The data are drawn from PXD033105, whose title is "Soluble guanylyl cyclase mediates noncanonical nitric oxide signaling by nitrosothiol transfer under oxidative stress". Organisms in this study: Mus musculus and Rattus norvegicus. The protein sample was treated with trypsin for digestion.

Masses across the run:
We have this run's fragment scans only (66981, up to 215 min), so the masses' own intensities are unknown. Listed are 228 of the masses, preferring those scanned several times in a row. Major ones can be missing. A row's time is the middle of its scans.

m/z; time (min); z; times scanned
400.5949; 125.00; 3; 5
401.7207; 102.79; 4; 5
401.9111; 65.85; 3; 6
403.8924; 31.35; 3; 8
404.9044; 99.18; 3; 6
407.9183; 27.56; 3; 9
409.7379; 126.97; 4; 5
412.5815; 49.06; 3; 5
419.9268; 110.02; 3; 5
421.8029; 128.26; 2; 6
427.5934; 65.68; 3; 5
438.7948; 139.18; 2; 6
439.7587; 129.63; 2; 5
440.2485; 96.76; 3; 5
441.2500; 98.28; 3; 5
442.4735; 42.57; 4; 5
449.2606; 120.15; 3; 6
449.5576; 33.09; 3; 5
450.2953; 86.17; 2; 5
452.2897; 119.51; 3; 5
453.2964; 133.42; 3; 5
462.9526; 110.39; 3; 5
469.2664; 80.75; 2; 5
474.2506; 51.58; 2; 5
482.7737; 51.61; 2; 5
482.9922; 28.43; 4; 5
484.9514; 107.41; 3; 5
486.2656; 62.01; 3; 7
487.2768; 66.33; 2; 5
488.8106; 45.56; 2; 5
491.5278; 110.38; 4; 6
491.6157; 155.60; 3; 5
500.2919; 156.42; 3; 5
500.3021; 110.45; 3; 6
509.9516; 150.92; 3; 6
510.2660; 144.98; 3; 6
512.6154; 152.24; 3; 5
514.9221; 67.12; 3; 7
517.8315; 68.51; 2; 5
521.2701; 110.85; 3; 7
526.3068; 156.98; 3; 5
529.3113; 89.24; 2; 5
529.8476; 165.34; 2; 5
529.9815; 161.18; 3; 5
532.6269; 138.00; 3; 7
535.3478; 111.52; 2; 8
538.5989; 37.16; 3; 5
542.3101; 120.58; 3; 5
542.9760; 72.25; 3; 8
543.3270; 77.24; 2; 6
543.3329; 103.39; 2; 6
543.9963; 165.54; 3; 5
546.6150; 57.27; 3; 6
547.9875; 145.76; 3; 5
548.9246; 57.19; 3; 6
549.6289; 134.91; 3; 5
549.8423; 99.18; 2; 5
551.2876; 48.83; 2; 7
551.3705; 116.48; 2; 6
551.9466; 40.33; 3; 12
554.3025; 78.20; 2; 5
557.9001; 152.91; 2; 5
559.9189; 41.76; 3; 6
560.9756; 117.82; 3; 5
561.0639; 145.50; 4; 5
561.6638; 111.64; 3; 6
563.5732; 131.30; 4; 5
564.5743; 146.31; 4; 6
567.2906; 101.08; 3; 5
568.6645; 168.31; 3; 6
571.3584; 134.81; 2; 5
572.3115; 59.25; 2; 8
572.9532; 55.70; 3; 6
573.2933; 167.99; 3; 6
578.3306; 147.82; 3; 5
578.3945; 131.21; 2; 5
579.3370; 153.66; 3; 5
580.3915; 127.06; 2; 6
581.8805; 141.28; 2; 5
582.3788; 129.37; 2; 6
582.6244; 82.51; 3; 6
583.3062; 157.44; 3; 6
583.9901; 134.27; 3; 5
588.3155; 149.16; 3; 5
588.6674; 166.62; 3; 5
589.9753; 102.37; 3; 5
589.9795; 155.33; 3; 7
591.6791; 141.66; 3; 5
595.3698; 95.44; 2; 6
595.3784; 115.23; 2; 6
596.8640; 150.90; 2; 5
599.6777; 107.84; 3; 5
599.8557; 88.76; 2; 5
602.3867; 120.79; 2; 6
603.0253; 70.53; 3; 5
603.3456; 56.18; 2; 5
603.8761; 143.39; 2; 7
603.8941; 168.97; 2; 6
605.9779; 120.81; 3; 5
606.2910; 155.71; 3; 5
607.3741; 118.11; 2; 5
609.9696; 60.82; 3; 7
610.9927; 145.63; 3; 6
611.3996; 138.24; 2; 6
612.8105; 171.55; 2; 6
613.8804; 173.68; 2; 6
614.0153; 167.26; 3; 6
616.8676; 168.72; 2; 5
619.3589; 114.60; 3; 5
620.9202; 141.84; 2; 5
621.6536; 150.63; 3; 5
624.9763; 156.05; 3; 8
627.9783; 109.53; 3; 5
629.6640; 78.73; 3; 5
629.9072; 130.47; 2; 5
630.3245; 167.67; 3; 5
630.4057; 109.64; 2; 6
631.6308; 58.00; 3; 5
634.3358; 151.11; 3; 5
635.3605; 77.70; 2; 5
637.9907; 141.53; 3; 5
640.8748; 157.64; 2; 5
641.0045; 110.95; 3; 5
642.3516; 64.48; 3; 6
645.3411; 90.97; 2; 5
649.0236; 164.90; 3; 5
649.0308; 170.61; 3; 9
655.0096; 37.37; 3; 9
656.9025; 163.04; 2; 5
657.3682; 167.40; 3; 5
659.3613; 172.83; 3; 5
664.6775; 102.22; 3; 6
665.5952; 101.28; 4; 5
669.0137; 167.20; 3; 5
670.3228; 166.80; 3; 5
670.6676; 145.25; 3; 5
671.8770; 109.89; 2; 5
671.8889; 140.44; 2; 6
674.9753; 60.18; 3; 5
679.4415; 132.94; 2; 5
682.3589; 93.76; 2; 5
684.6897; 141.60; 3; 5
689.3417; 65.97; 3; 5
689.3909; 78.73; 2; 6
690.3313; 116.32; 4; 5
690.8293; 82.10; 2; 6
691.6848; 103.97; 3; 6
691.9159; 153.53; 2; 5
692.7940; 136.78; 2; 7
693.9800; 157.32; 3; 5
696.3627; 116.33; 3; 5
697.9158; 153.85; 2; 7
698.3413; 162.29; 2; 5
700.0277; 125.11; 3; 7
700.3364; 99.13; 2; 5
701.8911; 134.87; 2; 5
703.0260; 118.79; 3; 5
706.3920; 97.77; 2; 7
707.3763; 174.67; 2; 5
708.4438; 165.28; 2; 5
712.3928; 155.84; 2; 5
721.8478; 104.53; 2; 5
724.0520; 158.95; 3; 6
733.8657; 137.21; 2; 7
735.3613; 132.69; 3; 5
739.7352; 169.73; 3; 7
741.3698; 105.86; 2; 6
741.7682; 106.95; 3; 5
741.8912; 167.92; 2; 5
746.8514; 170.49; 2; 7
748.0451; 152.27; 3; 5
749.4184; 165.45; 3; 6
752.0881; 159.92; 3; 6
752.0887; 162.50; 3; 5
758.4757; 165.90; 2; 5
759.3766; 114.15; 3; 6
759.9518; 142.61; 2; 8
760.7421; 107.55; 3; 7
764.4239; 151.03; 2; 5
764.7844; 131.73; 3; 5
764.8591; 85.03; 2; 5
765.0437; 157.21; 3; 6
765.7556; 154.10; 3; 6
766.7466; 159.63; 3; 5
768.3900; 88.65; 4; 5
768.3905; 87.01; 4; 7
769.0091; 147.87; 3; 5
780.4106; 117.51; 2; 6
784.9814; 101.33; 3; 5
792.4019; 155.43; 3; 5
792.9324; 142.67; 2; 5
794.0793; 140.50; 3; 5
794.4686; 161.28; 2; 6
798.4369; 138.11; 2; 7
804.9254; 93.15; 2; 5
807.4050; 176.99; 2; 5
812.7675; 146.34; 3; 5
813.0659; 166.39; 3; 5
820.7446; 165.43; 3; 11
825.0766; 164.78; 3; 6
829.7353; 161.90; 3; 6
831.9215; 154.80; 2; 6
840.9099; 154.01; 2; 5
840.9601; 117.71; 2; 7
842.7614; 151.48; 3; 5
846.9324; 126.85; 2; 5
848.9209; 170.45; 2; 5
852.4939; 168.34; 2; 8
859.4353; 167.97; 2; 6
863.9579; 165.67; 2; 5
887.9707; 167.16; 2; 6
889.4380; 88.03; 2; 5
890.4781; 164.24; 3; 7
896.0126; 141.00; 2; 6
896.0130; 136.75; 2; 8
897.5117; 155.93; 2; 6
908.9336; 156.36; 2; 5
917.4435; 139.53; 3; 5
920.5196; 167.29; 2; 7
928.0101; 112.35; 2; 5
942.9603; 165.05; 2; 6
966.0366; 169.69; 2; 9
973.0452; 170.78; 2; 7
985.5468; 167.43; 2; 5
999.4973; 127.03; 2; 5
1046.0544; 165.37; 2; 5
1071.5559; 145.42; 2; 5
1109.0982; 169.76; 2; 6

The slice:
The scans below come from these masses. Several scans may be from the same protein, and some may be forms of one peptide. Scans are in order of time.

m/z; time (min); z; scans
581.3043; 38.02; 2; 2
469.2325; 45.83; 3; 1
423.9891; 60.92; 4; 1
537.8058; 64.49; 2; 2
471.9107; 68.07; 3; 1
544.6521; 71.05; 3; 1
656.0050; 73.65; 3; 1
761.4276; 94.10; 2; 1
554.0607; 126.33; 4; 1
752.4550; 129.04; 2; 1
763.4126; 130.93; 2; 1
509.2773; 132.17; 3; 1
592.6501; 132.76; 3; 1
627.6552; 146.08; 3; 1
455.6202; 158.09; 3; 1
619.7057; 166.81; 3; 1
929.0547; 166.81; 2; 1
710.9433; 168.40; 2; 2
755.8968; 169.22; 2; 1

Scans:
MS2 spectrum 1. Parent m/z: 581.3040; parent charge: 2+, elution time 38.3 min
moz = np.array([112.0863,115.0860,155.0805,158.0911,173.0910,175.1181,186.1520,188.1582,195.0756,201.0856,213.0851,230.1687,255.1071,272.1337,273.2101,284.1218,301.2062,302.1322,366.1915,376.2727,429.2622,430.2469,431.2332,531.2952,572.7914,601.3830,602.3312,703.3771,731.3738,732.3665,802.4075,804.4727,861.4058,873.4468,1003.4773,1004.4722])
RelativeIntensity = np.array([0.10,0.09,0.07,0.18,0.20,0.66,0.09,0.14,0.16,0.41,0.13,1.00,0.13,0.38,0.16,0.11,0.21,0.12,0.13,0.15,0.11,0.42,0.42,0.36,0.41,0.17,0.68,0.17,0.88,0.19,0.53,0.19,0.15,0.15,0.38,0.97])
Annotation: 112.0863 R-NH3 immonium; 155.0805 TA-H2O internal; 158.0911 y1-NH3; 173.0910 TA internal; 175.1181 y1; 201.0856 AE internal; 230.1687 tag ion; 272.1337 y2-NH3; 273.2101 a1; 284.1218 ETA-H2O internal; 301.2062 b1; 302.1322 ETA internal; 430.2469 b2; 431.2332 y4; 531.2952 b3; 572.7914 precursor-NH3(2+); 602.3312 b4; 703.3771 a5; 731.3738 b5; 732.3665 y7; 802.4075 b6; 861.4058 y8; 873.4468 b7
Ranked matches:
* (tmt)-AETAEAANR: 99%
Source protein: Guanylate-binding protein 2 (Gbp2, Q63663, Rattus norvegicus)

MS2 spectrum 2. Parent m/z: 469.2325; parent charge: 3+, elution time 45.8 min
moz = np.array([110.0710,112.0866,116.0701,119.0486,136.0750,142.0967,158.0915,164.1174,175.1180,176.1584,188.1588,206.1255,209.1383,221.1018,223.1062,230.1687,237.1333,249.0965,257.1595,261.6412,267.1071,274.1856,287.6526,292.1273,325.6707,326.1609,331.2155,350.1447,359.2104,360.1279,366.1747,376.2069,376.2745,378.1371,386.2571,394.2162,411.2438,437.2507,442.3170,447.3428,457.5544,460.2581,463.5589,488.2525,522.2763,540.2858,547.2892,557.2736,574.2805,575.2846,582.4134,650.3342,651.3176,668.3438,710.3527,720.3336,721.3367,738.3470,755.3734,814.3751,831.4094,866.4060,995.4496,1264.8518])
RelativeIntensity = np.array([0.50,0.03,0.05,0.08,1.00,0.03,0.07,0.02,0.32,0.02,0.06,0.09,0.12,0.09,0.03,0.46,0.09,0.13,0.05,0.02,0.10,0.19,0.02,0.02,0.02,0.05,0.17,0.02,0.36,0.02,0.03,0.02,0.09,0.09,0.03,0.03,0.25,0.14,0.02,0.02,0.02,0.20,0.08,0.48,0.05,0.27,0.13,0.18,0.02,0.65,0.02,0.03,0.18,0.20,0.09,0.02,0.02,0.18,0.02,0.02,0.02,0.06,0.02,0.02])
Annotation: 110.0710 H immonium; 112.0866 R-NH3 immonium; 136.0750 Y immonium; 158.0915 y1-NH3; 175.1180 y1; 206.1255 y3(2+); 209.1383 HV-CO internal; 230.1687 tag ion; 237.1333 HV internal; 249.0965 EH-H2O internal; 257.1595 y2-NH3; 261.6412 y4-H2O(2+); 267.1071 EH internal; 274.1856 y2; 292.1273 YQ internal; 325.6707 y5-H2O(2+); 326.1609 y5-NH3(2+); 331.2155 a1; 359.2104 b1; 366.1747 EHV internal; 394.2162 y3-NH3; 411.2438 y3; 460.2581 a2; 463.5589 precursor-NH3(3+); 488.2525 b2; 522.2763 y4-H2O; 540.2858 y4; 547.2892 a3; 557.2736 b3-H2O; 575.2846 b3; 650.3342 y5-H2O; 651.3176 y5-NH3; 668.3438 y5; 710.3527 a4; 720.3336 b4-H2O; 738.3470 b4; 814.3751 y6-NH3; 831.4094 y6; 866.4060 b5; 995.4496 b6
Ranked matches:
* (tmt)-EESYQEHVR: 99%
Source protein: Guanylate-binding protein 2 (Gbp2, Q63663, Rattus norvegicus)

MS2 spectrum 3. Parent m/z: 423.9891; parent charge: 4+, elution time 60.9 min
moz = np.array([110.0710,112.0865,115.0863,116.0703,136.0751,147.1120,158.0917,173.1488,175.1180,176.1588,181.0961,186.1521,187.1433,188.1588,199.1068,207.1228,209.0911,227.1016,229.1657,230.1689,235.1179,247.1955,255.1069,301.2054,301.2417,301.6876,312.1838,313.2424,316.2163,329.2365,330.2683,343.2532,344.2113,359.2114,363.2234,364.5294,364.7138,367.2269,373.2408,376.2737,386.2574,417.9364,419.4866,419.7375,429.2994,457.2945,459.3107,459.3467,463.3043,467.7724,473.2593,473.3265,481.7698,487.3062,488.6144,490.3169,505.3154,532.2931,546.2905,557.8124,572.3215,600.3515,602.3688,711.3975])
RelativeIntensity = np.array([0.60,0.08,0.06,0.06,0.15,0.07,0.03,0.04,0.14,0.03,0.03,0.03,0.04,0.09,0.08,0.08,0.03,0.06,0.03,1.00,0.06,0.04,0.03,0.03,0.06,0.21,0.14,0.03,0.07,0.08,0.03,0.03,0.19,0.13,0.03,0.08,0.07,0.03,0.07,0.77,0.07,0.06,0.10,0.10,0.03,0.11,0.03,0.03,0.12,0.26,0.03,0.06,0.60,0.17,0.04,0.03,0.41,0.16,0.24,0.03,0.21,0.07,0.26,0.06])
Annotation: 110.0710 H immonium; 112.0865 R-NH3 immonium; 199.1068 EP-CO internal; 207.1228 PH-CO internal; 209.0911 EP-H2O internal; 227.1016 EP internal; 230.1689 tag ion; 235.1179 PH internal; 301.6876 y3(2+); 316.2163 a1; 344.2113 b1; 364.5294 b7(3+); 364.7138 b4(2+); 376.2737 y1; 419.4866 precursor-H2O(4+); 419.7375 precursor-H2O(4+) isotope; 429.2994 a2; 457.2945 b2; 473.2593 b6-NH3(2+); 481.7698 b6(2+); 487.3062 y2-H2O; 505.3154 y2; 546.2905 b7(2+); 572.3215 b3; 602.3688 y3; 711.3975 b4-NH3
Ranked matches:
* (tmt)-NLDRPHEPEK(tmt): 99%
Source protein: Actin-binding protein WASF1 (Wasf1, Q5BJU7, Rattus norvegicus)

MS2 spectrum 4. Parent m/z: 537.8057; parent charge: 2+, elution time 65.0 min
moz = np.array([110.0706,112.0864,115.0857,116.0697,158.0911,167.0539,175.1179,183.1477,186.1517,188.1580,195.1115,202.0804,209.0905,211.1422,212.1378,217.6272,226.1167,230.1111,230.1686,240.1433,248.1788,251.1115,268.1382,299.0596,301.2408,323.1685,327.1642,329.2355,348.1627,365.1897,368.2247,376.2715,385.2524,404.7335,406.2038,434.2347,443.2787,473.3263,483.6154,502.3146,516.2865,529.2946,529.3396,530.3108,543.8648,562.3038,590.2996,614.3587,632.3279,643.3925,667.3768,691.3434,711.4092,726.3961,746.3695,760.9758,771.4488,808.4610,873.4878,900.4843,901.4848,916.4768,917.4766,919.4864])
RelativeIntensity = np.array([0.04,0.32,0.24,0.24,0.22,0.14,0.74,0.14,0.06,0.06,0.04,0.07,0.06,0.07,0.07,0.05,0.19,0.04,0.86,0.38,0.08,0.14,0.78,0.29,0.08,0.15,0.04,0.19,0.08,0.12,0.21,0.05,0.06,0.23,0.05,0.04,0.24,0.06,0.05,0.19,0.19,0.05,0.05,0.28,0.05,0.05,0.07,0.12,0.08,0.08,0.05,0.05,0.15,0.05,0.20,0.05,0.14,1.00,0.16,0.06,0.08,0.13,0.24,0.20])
Annotation: 112.0864 R-NH3 immonium; 158.0911 y1-NH3; 175.1179 y1; 230.1686 tag ion; 301.2408 a1; 329.2355 b1; 443.2787 b2; 502.3146 a3; 529.2946 precursor-NH3(2+); 530.3108 b3; 632.3279 y5; 643.3925 b4; 746.3695 y6; 771.4488 b5; 900.4843 b6
Ranked matches:
* (tmt)-VNSLQER: 99%
Source protein: Actin-binding protein WASF1 (Wasf1, Q5BJU7, Rattus norvegicus)

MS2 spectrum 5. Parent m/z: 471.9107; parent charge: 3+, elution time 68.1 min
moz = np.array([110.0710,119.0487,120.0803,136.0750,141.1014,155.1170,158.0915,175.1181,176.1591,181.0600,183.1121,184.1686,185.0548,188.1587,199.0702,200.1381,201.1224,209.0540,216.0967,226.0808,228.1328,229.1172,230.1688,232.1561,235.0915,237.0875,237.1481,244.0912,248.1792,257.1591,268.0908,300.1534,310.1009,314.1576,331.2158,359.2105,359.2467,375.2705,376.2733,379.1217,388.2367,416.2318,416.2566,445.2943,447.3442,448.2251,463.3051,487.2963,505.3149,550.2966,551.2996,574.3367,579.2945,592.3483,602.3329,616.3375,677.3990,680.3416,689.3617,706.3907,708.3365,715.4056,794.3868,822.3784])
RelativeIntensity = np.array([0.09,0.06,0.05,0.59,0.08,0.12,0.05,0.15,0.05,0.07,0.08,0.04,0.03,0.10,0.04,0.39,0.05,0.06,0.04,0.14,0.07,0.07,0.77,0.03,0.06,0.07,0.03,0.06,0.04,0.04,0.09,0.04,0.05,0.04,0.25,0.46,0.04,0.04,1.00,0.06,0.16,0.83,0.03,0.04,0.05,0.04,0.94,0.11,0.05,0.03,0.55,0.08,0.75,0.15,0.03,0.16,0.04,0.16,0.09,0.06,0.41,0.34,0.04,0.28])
Annotation: 136.0750 Y immonium; 216.0967 EN-CO internal; 226.0808 EN-H2O internal; 230.1688 tag ion; 232.1561 y2(2+); 244.0912 EN internal; 331.2158 a1; 359.2105 b1; 359.2467 y1-NH3; 376.2733 y1; 388.2367 a2; 416.2318 b2; 445.2943 y2-H2O; 463.3051 y2; 551.2996 a3; 574.3367 y3-H2O; 579.2945 b3; 592.3483 y3; 680.3416 a4; 689.3617 y4-NH3; 706.3907 y4; 708.3365 b4; 794.3868 a5; 822.3784 b5
Ranked matches:
* (tmt)-EGYENESK(tmt): 99%
Source protein: Guanylate-binding protein 2 (Gbp2, Q63663, Rattus norvegicus)

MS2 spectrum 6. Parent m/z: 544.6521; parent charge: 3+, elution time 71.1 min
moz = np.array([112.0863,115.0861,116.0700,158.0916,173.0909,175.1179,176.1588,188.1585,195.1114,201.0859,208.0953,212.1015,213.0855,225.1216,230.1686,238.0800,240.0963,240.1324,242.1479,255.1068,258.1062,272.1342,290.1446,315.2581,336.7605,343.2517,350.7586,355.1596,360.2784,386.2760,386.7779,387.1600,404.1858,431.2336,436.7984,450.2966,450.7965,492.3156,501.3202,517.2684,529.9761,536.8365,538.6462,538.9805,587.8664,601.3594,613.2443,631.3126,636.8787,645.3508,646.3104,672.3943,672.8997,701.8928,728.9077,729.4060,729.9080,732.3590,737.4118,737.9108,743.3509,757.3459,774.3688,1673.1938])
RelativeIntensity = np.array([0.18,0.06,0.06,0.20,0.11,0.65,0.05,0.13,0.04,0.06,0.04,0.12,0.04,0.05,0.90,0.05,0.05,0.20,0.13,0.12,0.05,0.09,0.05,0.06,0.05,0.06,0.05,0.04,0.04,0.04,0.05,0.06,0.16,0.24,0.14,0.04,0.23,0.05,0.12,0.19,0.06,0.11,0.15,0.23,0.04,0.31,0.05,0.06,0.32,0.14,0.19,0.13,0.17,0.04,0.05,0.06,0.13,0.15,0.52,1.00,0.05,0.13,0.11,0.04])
Compared with scan 1, the neutral mass is about 470.34 Da heavier. The peaks in common include that scan's y1, y4 and y7.
Annotation: 112.0863 R-NH3 immonium; 158.0916 y1-NH3; 175.1179 y1; 230.1686 tag ion; 272.1342 y2-NH3; 315.2581 a1; 343.2517 b1; 350.7586 b2(2+); 386.2760 b3(2+); 431.2336 y4; 450.7965 b4(2+); 492.3156 b5-H2O(2+); 501.3202 b5(2+); 536.8365 b6(2+); 538.6462 precursor-H2O(3+); 538.9805 precursor-NH3(3+); 601.3594 b7(2+); 631.3126 y6; 636.8787 b8(2+); 645.3508 y10(2+); 672.3943 b9(2+); 672.8997 b9(2+) isotope; 732.3590 y7
Ranked matches:
* (tmt)-IK(tmt)AETAEAANR: 99%
Source protein: Guanylate-binding protein 2 (Gbp2, Q63663, Rattus norvegicus)

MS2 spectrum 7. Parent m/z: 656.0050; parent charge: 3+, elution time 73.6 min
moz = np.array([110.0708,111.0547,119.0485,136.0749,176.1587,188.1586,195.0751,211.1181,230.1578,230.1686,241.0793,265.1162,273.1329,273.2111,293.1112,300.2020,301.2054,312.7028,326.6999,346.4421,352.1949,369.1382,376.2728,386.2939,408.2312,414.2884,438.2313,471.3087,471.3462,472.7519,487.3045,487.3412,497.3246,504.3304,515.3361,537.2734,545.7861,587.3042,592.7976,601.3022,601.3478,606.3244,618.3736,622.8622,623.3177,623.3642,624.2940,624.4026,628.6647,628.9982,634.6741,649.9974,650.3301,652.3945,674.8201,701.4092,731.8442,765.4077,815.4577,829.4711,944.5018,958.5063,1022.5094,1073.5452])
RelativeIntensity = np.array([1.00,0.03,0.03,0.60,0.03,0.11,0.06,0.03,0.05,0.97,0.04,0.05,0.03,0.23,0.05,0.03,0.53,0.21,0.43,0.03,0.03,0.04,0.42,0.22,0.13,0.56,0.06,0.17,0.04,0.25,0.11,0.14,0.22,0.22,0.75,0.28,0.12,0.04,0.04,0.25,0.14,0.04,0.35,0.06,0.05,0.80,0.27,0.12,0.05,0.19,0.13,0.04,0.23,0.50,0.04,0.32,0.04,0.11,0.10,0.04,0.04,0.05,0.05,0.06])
Annotation: 110.0708 H immonium; 136.0749 Y immonium; 230.1686 tag ion; 265.1162 YE-CO internal; 273.2111 a1; 293.1112 YE internal; 301.2054 b1; 326.6999 b4(2+); 352.1949 ITH internal; 376.2728 y1; 386.2939 a2; 408.2312 b5(2+); 414.2884 b2; 472.7519 b6(2+); 487.3045 y2-NH3; 487.3412 a3; 497.3246 b3-H2O; 504.3304 y2; 515.3361 b3; 537.2734 b7(2+); 601.3022 b8(2+); 601.3478 y3-NH3; 618.3736 y3; 624.4026 a4; 634.6741 precursor-CH4SO(3+); 649.9974 precursor-H2O(3+); 650.3301 precursor-NH3(3+); 652.3945 b4; 674.8201 b9(2+); 701.4092 y4-CH4SO; 731.8442 b10(2+); 765.4077 y4; 815.4577 b5; 829.4711 y5-CH4SO; 944.5018 b6; 958.5063 y6-CH4SO; 1022.5094 y6; 1073.5452 b7
Ranked matches:
* (tmt)-AITHYEEQM(ox)NQK(tmt): 99%
Source protein: Guanylate-binding protein 2 (Gbp2, Q63663, Rattus norvegicus)

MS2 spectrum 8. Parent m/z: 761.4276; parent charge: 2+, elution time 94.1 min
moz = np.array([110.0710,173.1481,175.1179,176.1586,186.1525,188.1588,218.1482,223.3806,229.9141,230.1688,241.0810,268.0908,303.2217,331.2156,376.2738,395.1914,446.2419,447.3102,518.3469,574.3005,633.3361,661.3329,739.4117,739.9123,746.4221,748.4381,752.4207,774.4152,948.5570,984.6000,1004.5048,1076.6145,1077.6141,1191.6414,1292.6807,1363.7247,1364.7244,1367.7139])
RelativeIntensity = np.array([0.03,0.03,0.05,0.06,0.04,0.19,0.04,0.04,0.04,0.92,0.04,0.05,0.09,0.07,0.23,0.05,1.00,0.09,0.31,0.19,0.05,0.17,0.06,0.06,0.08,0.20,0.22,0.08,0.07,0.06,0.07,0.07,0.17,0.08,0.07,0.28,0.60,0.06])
Annotation: 230.1688 tag ion; 303.2217 a1; 331.2156 b1; 376.2738 y1; 446.2419 b2; 447.3102 y2; 518.3469 y3; 574.3005 b3; 633.3361 a4; 661.3329 b4; 746.4221 a5; 748.4381 y5; 752.4207 precursor-H2O(2+); 774.4152 b5; 948.5570 y7; 1004.5048 b7; 1076.6145 y8; 1191.6414 y9
Ranked matches:
* (tmt)-TDQSLTEAAK(tmt): 99%
Source protein: Guanylate-binding protein 2 (Gbp2, Q63663, Rattus norvegicus)

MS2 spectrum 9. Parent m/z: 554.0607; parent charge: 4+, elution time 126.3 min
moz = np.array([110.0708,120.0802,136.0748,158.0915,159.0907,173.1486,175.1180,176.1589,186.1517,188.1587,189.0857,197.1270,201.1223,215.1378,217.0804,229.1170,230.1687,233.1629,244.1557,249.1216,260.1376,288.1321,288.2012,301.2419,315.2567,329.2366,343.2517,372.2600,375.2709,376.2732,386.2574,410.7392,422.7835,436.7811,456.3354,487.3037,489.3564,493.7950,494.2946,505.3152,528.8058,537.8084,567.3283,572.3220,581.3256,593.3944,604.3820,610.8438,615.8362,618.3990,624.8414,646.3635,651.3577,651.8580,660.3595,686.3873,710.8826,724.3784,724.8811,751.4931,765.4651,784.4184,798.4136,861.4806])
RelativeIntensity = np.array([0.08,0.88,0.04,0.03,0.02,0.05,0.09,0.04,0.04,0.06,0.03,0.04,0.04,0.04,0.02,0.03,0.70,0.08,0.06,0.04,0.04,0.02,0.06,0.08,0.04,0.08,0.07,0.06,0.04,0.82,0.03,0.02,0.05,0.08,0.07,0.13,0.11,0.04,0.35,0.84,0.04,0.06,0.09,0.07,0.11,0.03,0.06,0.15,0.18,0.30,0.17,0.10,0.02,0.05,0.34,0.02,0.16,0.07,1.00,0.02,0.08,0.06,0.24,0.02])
Annotation: 120.0802 F immonium; 230.1687 tag ion; 244.1557 y2-H2O(2+); 301.2419 a1; 329.2366 b1; 372.2600 b3(2+); 376.2732 y1; 386.2574 b2; 436.7811 b4(2+); 487.3037 y2-H2O; 494.2946 b5(2+); 505.3152 y2; 528.8058 b6-H2O(2+); 537.8084 b6(2+); 572.3220 b7-H2O(2+); 581.3256 b7(2+); 615.8362 b8-H2O(2+); 618.3990 y3; 624.8414 b8(2+); 651.3577 b9-H2O(2+); 660.3595 b9(2+); 724.8811 b10(2+); 765.4651 y4; 798.4136 b11(2+)
Ranked matches:
* (tmt)-VGK(tmt)EDSSSAEFLEK(tmt): 99%
Source protein: Sorting nexin-1 (Snx1, Q99N27, Rattus norvegicus)

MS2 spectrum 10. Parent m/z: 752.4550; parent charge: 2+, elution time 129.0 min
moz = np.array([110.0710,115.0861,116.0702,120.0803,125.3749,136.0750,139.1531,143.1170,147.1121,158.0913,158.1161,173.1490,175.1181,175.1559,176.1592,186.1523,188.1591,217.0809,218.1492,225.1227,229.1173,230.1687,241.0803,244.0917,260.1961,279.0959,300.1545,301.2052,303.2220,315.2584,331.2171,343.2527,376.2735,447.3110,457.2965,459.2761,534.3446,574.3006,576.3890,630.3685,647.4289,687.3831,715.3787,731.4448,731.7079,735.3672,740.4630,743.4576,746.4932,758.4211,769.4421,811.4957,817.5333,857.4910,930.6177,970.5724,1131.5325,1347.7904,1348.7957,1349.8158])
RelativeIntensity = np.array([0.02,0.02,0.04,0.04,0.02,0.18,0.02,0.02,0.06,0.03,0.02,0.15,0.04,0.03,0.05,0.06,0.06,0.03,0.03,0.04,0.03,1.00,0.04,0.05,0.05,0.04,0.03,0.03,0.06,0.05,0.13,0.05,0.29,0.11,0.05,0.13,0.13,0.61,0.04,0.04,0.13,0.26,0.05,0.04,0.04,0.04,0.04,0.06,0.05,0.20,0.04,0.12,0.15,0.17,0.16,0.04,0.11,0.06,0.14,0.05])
Annotation: 229.1173 DI internal; 230.1687 tag ion; 244.0917 QD internal; 300.1545 DIA internal; 303.2220 a1; 331.2171 b1; 376.2735 y1; 447.3110 y2; 457.2965 y7-NH3(2+); 459.2761 b2; 534.3446 y3; 574.3006 b3; 647.4289 y4; 687.3831 b4; 743.4576 precursor-H2O(2+); 746.4932 y5; 758.4211 b5; 817.5333 y6; 857.4910 b6; 930.6177 y7; 970.5724 b7
Ranked matches:
* (tmt)-TQDIAVISAK(tmt): 99%
Source protein: Conserved oligomeric Golgi complex subunit 7 (Cog7, Q3T1G7, Rattus norvegicus)

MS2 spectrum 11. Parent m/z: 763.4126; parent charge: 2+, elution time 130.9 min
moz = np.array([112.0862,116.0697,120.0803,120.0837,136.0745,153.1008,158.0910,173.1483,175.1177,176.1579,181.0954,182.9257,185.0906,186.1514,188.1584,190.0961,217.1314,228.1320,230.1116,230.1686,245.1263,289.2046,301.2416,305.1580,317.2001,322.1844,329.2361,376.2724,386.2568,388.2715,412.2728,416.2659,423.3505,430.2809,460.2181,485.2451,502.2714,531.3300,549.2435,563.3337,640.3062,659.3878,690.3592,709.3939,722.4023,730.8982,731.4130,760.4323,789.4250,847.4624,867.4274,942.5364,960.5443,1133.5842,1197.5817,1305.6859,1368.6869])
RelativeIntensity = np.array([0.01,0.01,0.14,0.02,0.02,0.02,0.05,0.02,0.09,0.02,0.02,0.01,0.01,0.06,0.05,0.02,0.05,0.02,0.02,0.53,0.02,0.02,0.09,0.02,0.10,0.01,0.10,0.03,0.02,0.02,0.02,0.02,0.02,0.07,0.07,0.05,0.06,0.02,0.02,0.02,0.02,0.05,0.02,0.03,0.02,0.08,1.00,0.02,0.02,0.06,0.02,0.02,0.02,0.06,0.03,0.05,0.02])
Annotation: 112.0862 R-NH3 immonium; 120.0803 F immonium; 158.0910 y1-NH3; 175.1177 y1; 230.1686 tag ion; 301.2416 a1; 305.1580 y2-NH3; 322.1844 y2; 329.2361 b1; 412.2728 b2-H2O; 430.2809 b2; 502.2714 y4-CH4SO; 531.3300 b3; 549.2435 y4-NH3; 659.3878 b4; 731.4130 precursor-CH4SO(2+); 760.4323 b5; 847.4624 b6; 867.4274 y7; 942.5364 b7-H2O; 960.5443 b7; 1133.5842 y10-CH4SO; 1197.5817 y10
Ranked matches:
* (tmt)-VTTQTSLPM(ox)FR: 99%
Source protein: Sorting nexin-1 (Snx1, Q99N27, Rattus norvegicus)

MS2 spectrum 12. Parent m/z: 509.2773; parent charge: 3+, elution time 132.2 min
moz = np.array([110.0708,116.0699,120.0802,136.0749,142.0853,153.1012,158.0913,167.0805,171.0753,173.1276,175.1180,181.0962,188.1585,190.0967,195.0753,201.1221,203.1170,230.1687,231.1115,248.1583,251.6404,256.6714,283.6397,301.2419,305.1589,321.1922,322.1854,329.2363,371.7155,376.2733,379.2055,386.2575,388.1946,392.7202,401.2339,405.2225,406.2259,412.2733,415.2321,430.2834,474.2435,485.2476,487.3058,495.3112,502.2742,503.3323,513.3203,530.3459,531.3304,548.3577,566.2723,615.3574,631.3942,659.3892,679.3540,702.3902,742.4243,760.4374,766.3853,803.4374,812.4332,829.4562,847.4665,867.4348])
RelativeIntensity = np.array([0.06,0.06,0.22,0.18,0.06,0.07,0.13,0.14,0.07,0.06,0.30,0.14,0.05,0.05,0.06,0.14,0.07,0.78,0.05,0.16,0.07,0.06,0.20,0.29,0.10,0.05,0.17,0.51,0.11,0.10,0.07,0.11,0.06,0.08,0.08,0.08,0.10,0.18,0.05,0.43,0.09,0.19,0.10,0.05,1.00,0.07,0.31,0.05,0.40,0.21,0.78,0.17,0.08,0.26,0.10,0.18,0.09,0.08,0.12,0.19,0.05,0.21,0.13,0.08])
Same neutral mass as scan 11, at another charge. The peaks in common include scan 11's b2, b3, b4, b5, b6, y1, y2 and y7.
Annotation: 120.0802 F immonium; 158.0913 y1-NH3; 173.1276 SL-CO internal; 175.1180 y1; 201.1221 SL internal; 230.1687 tag ion; 251.6404 y4-CH4SO(2+); 283.6397 y4(2+); 301.2419 a1; 305.1589 y2-NH3; 322.1854 y2; 329.2363 b1; 405.2225 y3-CH4SO; 412.2733 b2-H2O; 430.2834 b2; 502.2742 y4-CH4SO; 503.3323 a3; 513.3203 b3-H2O; 531.3304 b3; 566.2723 y4; 615.3574 y5-CH4SO; 631.3942 a4; 659.3892 b4; 679.3540 y5; 702.3902 y6-CH4SO; 742.4243 b5-H2O; 760.4374 b5; 766.3853 y6; 803.4374 y7-CH4SO; 829.4562 b6-H2O; 847.4665 b6; 867.4348 y7
Ranked matches:
* (tmt)-VTTQTSLPM(ox)FR: 99%
Source protein: Sorting nexin-1 (Snx1, Q99N27, Rattus norvegicus)

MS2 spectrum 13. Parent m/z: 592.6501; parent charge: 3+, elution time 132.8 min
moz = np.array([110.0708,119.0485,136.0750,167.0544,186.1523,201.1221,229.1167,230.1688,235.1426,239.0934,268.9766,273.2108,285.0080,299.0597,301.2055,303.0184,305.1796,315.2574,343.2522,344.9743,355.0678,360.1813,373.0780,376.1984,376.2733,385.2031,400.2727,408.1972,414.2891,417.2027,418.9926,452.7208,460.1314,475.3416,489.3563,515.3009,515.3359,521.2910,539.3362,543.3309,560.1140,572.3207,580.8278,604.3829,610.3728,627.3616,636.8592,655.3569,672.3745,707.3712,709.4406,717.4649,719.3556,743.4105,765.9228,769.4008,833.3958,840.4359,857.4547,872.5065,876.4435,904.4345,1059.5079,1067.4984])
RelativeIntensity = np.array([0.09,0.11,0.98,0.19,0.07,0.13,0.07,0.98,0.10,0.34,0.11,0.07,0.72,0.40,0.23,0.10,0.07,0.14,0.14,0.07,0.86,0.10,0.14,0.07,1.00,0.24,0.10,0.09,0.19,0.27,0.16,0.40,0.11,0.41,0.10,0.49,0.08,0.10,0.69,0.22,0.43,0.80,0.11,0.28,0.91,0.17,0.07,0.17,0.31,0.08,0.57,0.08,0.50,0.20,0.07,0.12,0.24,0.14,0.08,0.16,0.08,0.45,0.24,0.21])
Annotation: 136.0750 Y immonium; 230.1688 tag ion; 315.2574 a1; 343.2522 b1; 376.2733 y1; 400.2727 b2; 515.3009 b3; 539.3362 y2; 572.3207 b4; 610.3728 y3; 655.3569 b5-CH4SO; 709.4406 y4; 719.3556 b5; 769.4008 b6-CH4SO; 833.3958 b6; 840.4359 b7-CH4SO; 872.5065 y5; 876.4435 a7; 904.4345 b7; 1067.4984 b8
Ranked matches:
* (tmt)-IGDGM(ox)NAYVAYK(tmt): 99%
Source protein: Sorting nexin-1 (Snx1, Q99N27, Rattus norvegicus)

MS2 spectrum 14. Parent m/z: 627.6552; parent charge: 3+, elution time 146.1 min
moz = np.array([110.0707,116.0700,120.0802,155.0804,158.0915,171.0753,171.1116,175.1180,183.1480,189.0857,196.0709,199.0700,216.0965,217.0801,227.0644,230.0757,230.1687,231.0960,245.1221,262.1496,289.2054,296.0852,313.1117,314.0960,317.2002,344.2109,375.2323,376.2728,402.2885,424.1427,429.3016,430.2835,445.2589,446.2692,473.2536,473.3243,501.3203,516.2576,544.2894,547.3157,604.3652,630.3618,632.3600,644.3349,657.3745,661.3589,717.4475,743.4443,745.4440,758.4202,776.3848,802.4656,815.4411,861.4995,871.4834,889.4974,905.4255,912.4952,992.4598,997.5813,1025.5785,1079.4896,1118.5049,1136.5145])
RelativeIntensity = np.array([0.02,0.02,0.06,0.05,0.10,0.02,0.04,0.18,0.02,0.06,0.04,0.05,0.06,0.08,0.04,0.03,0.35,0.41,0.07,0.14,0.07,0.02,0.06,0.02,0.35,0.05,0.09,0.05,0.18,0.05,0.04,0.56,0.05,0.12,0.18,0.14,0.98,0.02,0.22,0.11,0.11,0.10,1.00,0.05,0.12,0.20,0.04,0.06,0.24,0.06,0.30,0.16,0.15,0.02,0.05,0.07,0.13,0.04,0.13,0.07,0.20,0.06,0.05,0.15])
Annotation: 158.0915 y1-NH3; 171.1116 LG internal; 175.1180 y1; 189.0857 SE-CO internal; 199.0700 SE-H2O internal; 216.0965 NT internal; 217.0801 SE internal; 230.0757 DN internal; 230.1687 tag ion; 245.1221 y2-NH3; 262.1496 y2; 289.2054 a1; 317.2002 b1; 375.2323 y3; 402.2885 a2; 430.2835 b2; 446.2692 y4; 473.3243 a3; 501.3203 b3; 547.3157 y5; 604.3652 a4; 632.3600 b4; 644.3349 y6-NH3; 661.3589 y6; 717.4475 a5; 745.4440 b5; 776.3848 y7; 802.4656 b6; 861.4995 a7; 871.4834 b7-H2O; 889.4974 b7; 905.4255 y8; 992.4598 y9; 1079.4896 y10; 1118.5049 y11-H2O; 1136.5145 y11
Ranked matches:
* (tmt)-SLAMLGSSEDNTALSR: 99%
Source protein: Sorting nexin-1 (Snx1, Q99N27, Rattus norvegicus)

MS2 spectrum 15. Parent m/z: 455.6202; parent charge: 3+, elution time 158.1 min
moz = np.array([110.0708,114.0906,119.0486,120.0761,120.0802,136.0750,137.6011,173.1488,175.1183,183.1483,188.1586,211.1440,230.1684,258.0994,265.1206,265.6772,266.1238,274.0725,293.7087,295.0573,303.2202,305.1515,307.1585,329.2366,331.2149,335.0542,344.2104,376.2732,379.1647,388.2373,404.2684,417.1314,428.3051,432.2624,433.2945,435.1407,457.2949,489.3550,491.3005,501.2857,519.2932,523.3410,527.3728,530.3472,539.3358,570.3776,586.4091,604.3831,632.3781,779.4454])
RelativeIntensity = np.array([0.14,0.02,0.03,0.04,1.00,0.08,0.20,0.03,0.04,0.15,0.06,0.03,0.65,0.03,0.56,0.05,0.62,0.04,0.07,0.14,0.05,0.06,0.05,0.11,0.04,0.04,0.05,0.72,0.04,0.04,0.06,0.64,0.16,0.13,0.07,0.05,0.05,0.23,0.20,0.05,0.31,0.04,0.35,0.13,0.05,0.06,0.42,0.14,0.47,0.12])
Annotation: 120.0802 F immonium; 183.1483 PI-CO internal; 211.1440 PI internal; 230.1684 tag ion; 293.7087 y3(2+); 303.2202 a1; 331.2149 b1; 376.2732 y1; 404.2684 a2; 432.2624 b2; 489.3550 y2; 491.3005 a3; 501.2857 b3-H2O; 519.2932 b3; 586.4091 y3; 604.3831 a4; 632.3781 b4; 779.4454 b5
Ranked matches:
* (tmt)-TTSLFPIK(tmt): 99%
Source protein: Sorting nexin-1 (Snx1, Q99N27, Rattus norvegicus)

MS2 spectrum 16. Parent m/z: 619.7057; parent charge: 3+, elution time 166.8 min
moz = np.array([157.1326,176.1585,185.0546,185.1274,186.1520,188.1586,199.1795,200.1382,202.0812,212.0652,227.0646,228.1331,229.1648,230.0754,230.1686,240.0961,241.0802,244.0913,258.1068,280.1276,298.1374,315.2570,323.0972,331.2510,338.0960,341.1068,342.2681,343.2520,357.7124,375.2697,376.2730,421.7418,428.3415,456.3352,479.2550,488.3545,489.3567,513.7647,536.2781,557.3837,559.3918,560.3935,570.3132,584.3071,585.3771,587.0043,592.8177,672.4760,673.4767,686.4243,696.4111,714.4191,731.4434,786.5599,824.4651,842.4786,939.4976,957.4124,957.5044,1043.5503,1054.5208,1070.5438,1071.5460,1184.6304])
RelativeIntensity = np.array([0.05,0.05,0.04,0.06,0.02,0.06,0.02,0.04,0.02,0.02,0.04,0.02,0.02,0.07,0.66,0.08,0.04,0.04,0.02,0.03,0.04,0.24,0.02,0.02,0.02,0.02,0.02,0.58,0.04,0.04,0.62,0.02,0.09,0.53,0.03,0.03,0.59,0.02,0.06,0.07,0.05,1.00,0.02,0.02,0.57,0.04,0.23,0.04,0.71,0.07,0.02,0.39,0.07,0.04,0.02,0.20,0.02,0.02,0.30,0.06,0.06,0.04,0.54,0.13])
Annotation: 157.1326 IA-CO internal; 185.1274 IA internal; 200.1382 NI-CO internal; 202.0812 DN-CO internal; 228.1331 NI internal; 230.0754 DN internal; 230.1686 tag ion; 240.0961 EQ-H2O internal; 244.0913 QD internal; 258.1068 EQ internal; 315.2570 a1; 343.2520 b1; 376.2730 y1; 428.3415 a2; 456.3352 b2; 489.3567 y2; 557.3837 a3; 560.3935 y3; 585.3771 b3; 673.4767 y4; 686.4243 a4; 696.4111 b4-H2O; 714.4191 b4; 786.5599 y5; 824.4651 b5-H2O; 842.4786 b5; 939.4976 b6-H2O; 957.5044 b6; 1043.5503 a7; 1054.5208 b7-NH3; 1071.5460 b7; 1184.6304 b8
Ranked matches:
* (tmt)-LIEEQDNIIALK(tmt): 99%
Source protein: Guanylate-binding protein 2 (Gbp2, Q63663, Rattus norvegicus)

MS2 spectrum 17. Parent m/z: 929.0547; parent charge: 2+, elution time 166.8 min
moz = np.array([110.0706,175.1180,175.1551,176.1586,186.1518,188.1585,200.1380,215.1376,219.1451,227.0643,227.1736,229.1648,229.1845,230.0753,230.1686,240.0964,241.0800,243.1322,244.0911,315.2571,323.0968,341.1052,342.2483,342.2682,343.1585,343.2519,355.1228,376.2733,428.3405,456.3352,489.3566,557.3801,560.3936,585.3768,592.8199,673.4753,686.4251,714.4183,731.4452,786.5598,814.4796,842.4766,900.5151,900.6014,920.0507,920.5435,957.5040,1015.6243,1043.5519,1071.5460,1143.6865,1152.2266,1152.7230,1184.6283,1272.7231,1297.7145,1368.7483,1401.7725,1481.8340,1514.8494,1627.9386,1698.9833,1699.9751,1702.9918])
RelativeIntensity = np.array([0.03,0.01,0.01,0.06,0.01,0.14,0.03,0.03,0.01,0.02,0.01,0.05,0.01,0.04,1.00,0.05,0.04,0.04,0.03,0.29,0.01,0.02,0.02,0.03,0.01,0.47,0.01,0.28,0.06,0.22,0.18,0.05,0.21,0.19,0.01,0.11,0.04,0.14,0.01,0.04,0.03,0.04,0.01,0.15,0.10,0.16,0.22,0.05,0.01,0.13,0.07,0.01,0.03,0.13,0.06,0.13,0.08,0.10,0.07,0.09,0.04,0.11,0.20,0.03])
The same neutral mass as scan 16, in a different charge state and at about the same time. Recurring here: that scan's b6, b7, b8, y1, y2, y3, y4 and y5.
Annotation: 215.1376 IE-CO internal; 227.1736 II internal; 230.0753 DN internal; 230.1686 tag ion; 243.1322 IE internal; 244.0911 QD internal; 315.2571 a1; 343.1585 DNI internal; 343.2519 b1; 376.2733 y1; 428.3405 a2; 456.3352 b2; 489.3566 y2; 557.3801 a3; 560.3936 y3; 585.3768 b3; 673.4753 y4; 686.4251 a4; 714.4183 b4; 786.5598 y5; 814.4796 a5; 842.4766 b5; 900.6014 y6; 920.0507 precursor-H2O(2+); 920.5435 precursor-NH3(2+); 957.5040 b6; 1015.6243 y7; 1043.5519 a7; 1071.5460 b7; 1143.6865 y8; 1184.6283 b8; 1272.7231 y9; 1297.7145 b9; 1368.7483 b10; 1401.7725 y10; 1481.8340 b11; 1514.8494 y11
Ranked matches:
* (tmt)-LIEEQDNIIALK(tmt): 99%
Source protein: Guanylate-binding protein 2 (Gbp2, Q63663, Rattus norvegicus)

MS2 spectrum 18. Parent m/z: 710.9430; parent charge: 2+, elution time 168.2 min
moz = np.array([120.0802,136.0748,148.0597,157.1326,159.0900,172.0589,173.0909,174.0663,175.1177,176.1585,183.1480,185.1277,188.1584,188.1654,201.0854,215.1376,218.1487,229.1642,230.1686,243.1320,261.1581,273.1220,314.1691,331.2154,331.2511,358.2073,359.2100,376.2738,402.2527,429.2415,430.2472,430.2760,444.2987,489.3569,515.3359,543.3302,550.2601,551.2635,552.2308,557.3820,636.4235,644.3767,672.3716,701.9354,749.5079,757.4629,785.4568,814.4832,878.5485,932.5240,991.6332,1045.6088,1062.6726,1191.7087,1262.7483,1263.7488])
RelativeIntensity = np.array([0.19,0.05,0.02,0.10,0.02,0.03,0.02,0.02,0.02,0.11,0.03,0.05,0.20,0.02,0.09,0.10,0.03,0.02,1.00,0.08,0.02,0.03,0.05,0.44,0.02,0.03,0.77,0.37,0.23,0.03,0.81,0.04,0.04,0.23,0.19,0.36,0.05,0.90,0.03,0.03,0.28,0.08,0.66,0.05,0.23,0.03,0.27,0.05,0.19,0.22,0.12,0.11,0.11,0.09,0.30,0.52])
Annotation: 120.0802 F immonium; 157.1326 AI-CO internal; 185.1277 AI internal; 215.1376 IE-CO internal; 230.1686 tag ion; 243.1320 IE internal; 261.1581 IF internal; 314.1691 AIE internal; 331.2154 a1; 359.2100 b1; 376.2738 y1; 402.2527 a2; 430.2472 b2; 489.3569 y2; 515.3359 a3; 543.3302 b3; 636.4235 y3; 644.3767 a4; 672.3716 b4; 701.9354 precursor-H2O(2+); 749.5079 y4; 757.4629 a5; 785.4568 b5; 878.5485 y5; 932.5240 b6; 991.6332 y6; 1045.6088 b7; 1062.6726 y7
Ranked matches:
* (tmt)-EAIEIFLK(tmt): 99%
Source protein: Guanylate-binding protein 2 (Gbp2, Q63663, Rattus norvegicus)

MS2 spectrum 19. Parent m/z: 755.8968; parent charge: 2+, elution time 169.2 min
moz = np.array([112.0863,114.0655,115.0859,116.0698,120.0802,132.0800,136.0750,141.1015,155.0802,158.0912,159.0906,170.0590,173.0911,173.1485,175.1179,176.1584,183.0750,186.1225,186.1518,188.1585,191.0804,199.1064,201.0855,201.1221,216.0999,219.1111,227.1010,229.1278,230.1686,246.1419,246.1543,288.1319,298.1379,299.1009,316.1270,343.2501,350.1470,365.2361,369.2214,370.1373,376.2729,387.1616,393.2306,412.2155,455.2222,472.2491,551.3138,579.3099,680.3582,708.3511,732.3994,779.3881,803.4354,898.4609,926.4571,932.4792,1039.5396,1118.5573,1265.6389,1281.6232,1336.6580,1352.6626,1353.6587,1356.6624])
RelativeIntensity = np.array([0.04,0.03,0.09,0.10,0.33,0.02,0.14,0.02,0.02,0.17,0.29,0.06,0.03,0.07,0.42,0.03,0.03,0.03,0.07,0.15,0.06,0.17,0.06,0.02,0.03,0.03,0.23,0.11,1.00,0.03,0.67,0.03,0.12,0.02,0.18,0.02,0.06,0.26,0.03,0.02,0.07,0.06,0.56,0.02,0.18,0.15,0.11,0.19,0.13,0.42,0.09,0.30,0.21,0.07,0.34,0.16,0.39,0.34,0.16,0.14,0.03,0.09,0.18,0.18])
Annotation: 112.0863 R-NH3 immonium; 120.0802 F immonium; 136.0750 Y immonium; 158.0912 y1-NH3; 159.0906 W immonium; 173.0911 EA-CO internal; 175.1179 y1; 183.0750 EA-H2O internal; 199.1064 PE-CO internal; 201.0855 EA internal; 219.1111 AF internal; 227.1010 PE internal; 229.1278 y2-NH3; 230.1686 tag ion; 246.1543 y2; 288.1319 WE-CO internal; 298.1379 PEA internal; 316.1270 WE internal; 365.2361 a1; 387.1616 WEA internal; 393.2306 b1; 455.2222 y4-NH3; 472.2491 y4; 551.3138 a2; 579.3099 b2; 680.3582 a3; 708.3511 b3; 732.3994 y6; 779.3881 b4; 803.4354 y7; 898.4609 a5; 926.4571 b5; 932.4792 y8; 1039.5396 b6; 1118.5573 y9; 1265.6389 b8; 1336.6580 b9
Ranked matches:
* (tmt)-YWEAFLPEAR: 99%
Source protein: Sorting nexin-1 (Snx1, Q99N27, Rattus norvegicus)

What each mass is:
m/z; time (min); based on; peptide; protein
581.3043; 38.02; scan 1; (tmt)-AETAEAANR; Gbp2
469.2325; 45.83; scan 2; (tmt)-EESYQEHVR; Gbp2
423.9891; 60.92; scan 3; (tmt)-NLDRPHEPEK(tmt); Wasf1
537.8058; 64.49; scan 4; (tmt)-VNSLQER; Wasf1
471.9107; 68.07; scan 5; (tmt)-EGYENESK(tmt); Gbp2
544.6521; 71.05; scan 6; (tmt)-IK(tmt)AETAEAANR; Gbp2
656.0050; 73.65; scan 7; (tmt)-AITHYEEQM(ox)NQK(tmt); Gbp2
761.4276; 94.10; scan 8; (tmt)-TDQSLTEAAK(tmt); Gbp2
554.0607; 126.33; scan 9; (tmt)-VGK(tmt)EDSSSAEFLEK(tmt); Snx1
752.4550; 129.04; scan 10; (tmt)-TQDIAVISAK(tmt); Cog7
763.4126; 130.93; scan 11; (tmt)-VTTQTSLPM(ox)FR; Snx1
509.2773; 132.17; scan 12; (tmt)-VTTQTSLPM(ox)FR; Snx1
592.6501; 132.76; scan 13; (tmt)-IGDGM(ox)NAYVAYK(tmt); Snx1
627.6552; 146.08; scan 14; (tmt)-SLAMLGSSEDNTALSR; Snx1
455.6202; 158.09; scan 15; (tmt)-TTSLFPIK(tmt); Snx1
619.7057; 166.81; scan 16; (tmt)-LIEEQDNIIALK(tmt); Gbp2
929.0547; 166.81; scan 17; (tmt)-LIEEQDNIIALK(tmt); Gbp2
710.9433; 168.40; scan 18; (tmt)-EAIEIFLK(tmt); Gbp2
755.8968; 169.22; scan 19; (tmt)-YWEAFLPEAR; Snx1

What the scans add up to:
- Scans 1, 2, 5, 6, 7, 8, 16, 17 and 18: 8 peptides of Guanylate-binding protein 2 (Gbp2, Q63663, Rattus norvegicus). These scans cover residues 329-340, 361-368, 476-485, 492-502, 519-527, 540-551 and 561-568 of its 589 residues.
- Scans 3 and 4: 2 peptides of Actin-binding protein WASF1 (Wasf1, Q5BJU7, Rattus norvegicus). These scans cover residues 66-72 and 183-192 of its 559 residues.
- Scans 9, 11, 12, 13, 14, 15 and 19: 6 peptides of Sorting nexin-1 (Snx1, Q99N27, Rattus norvegicus). These scans cover residues 62-69, 155-177, 224-237, 350-365 and 510-519 of its 522 residues.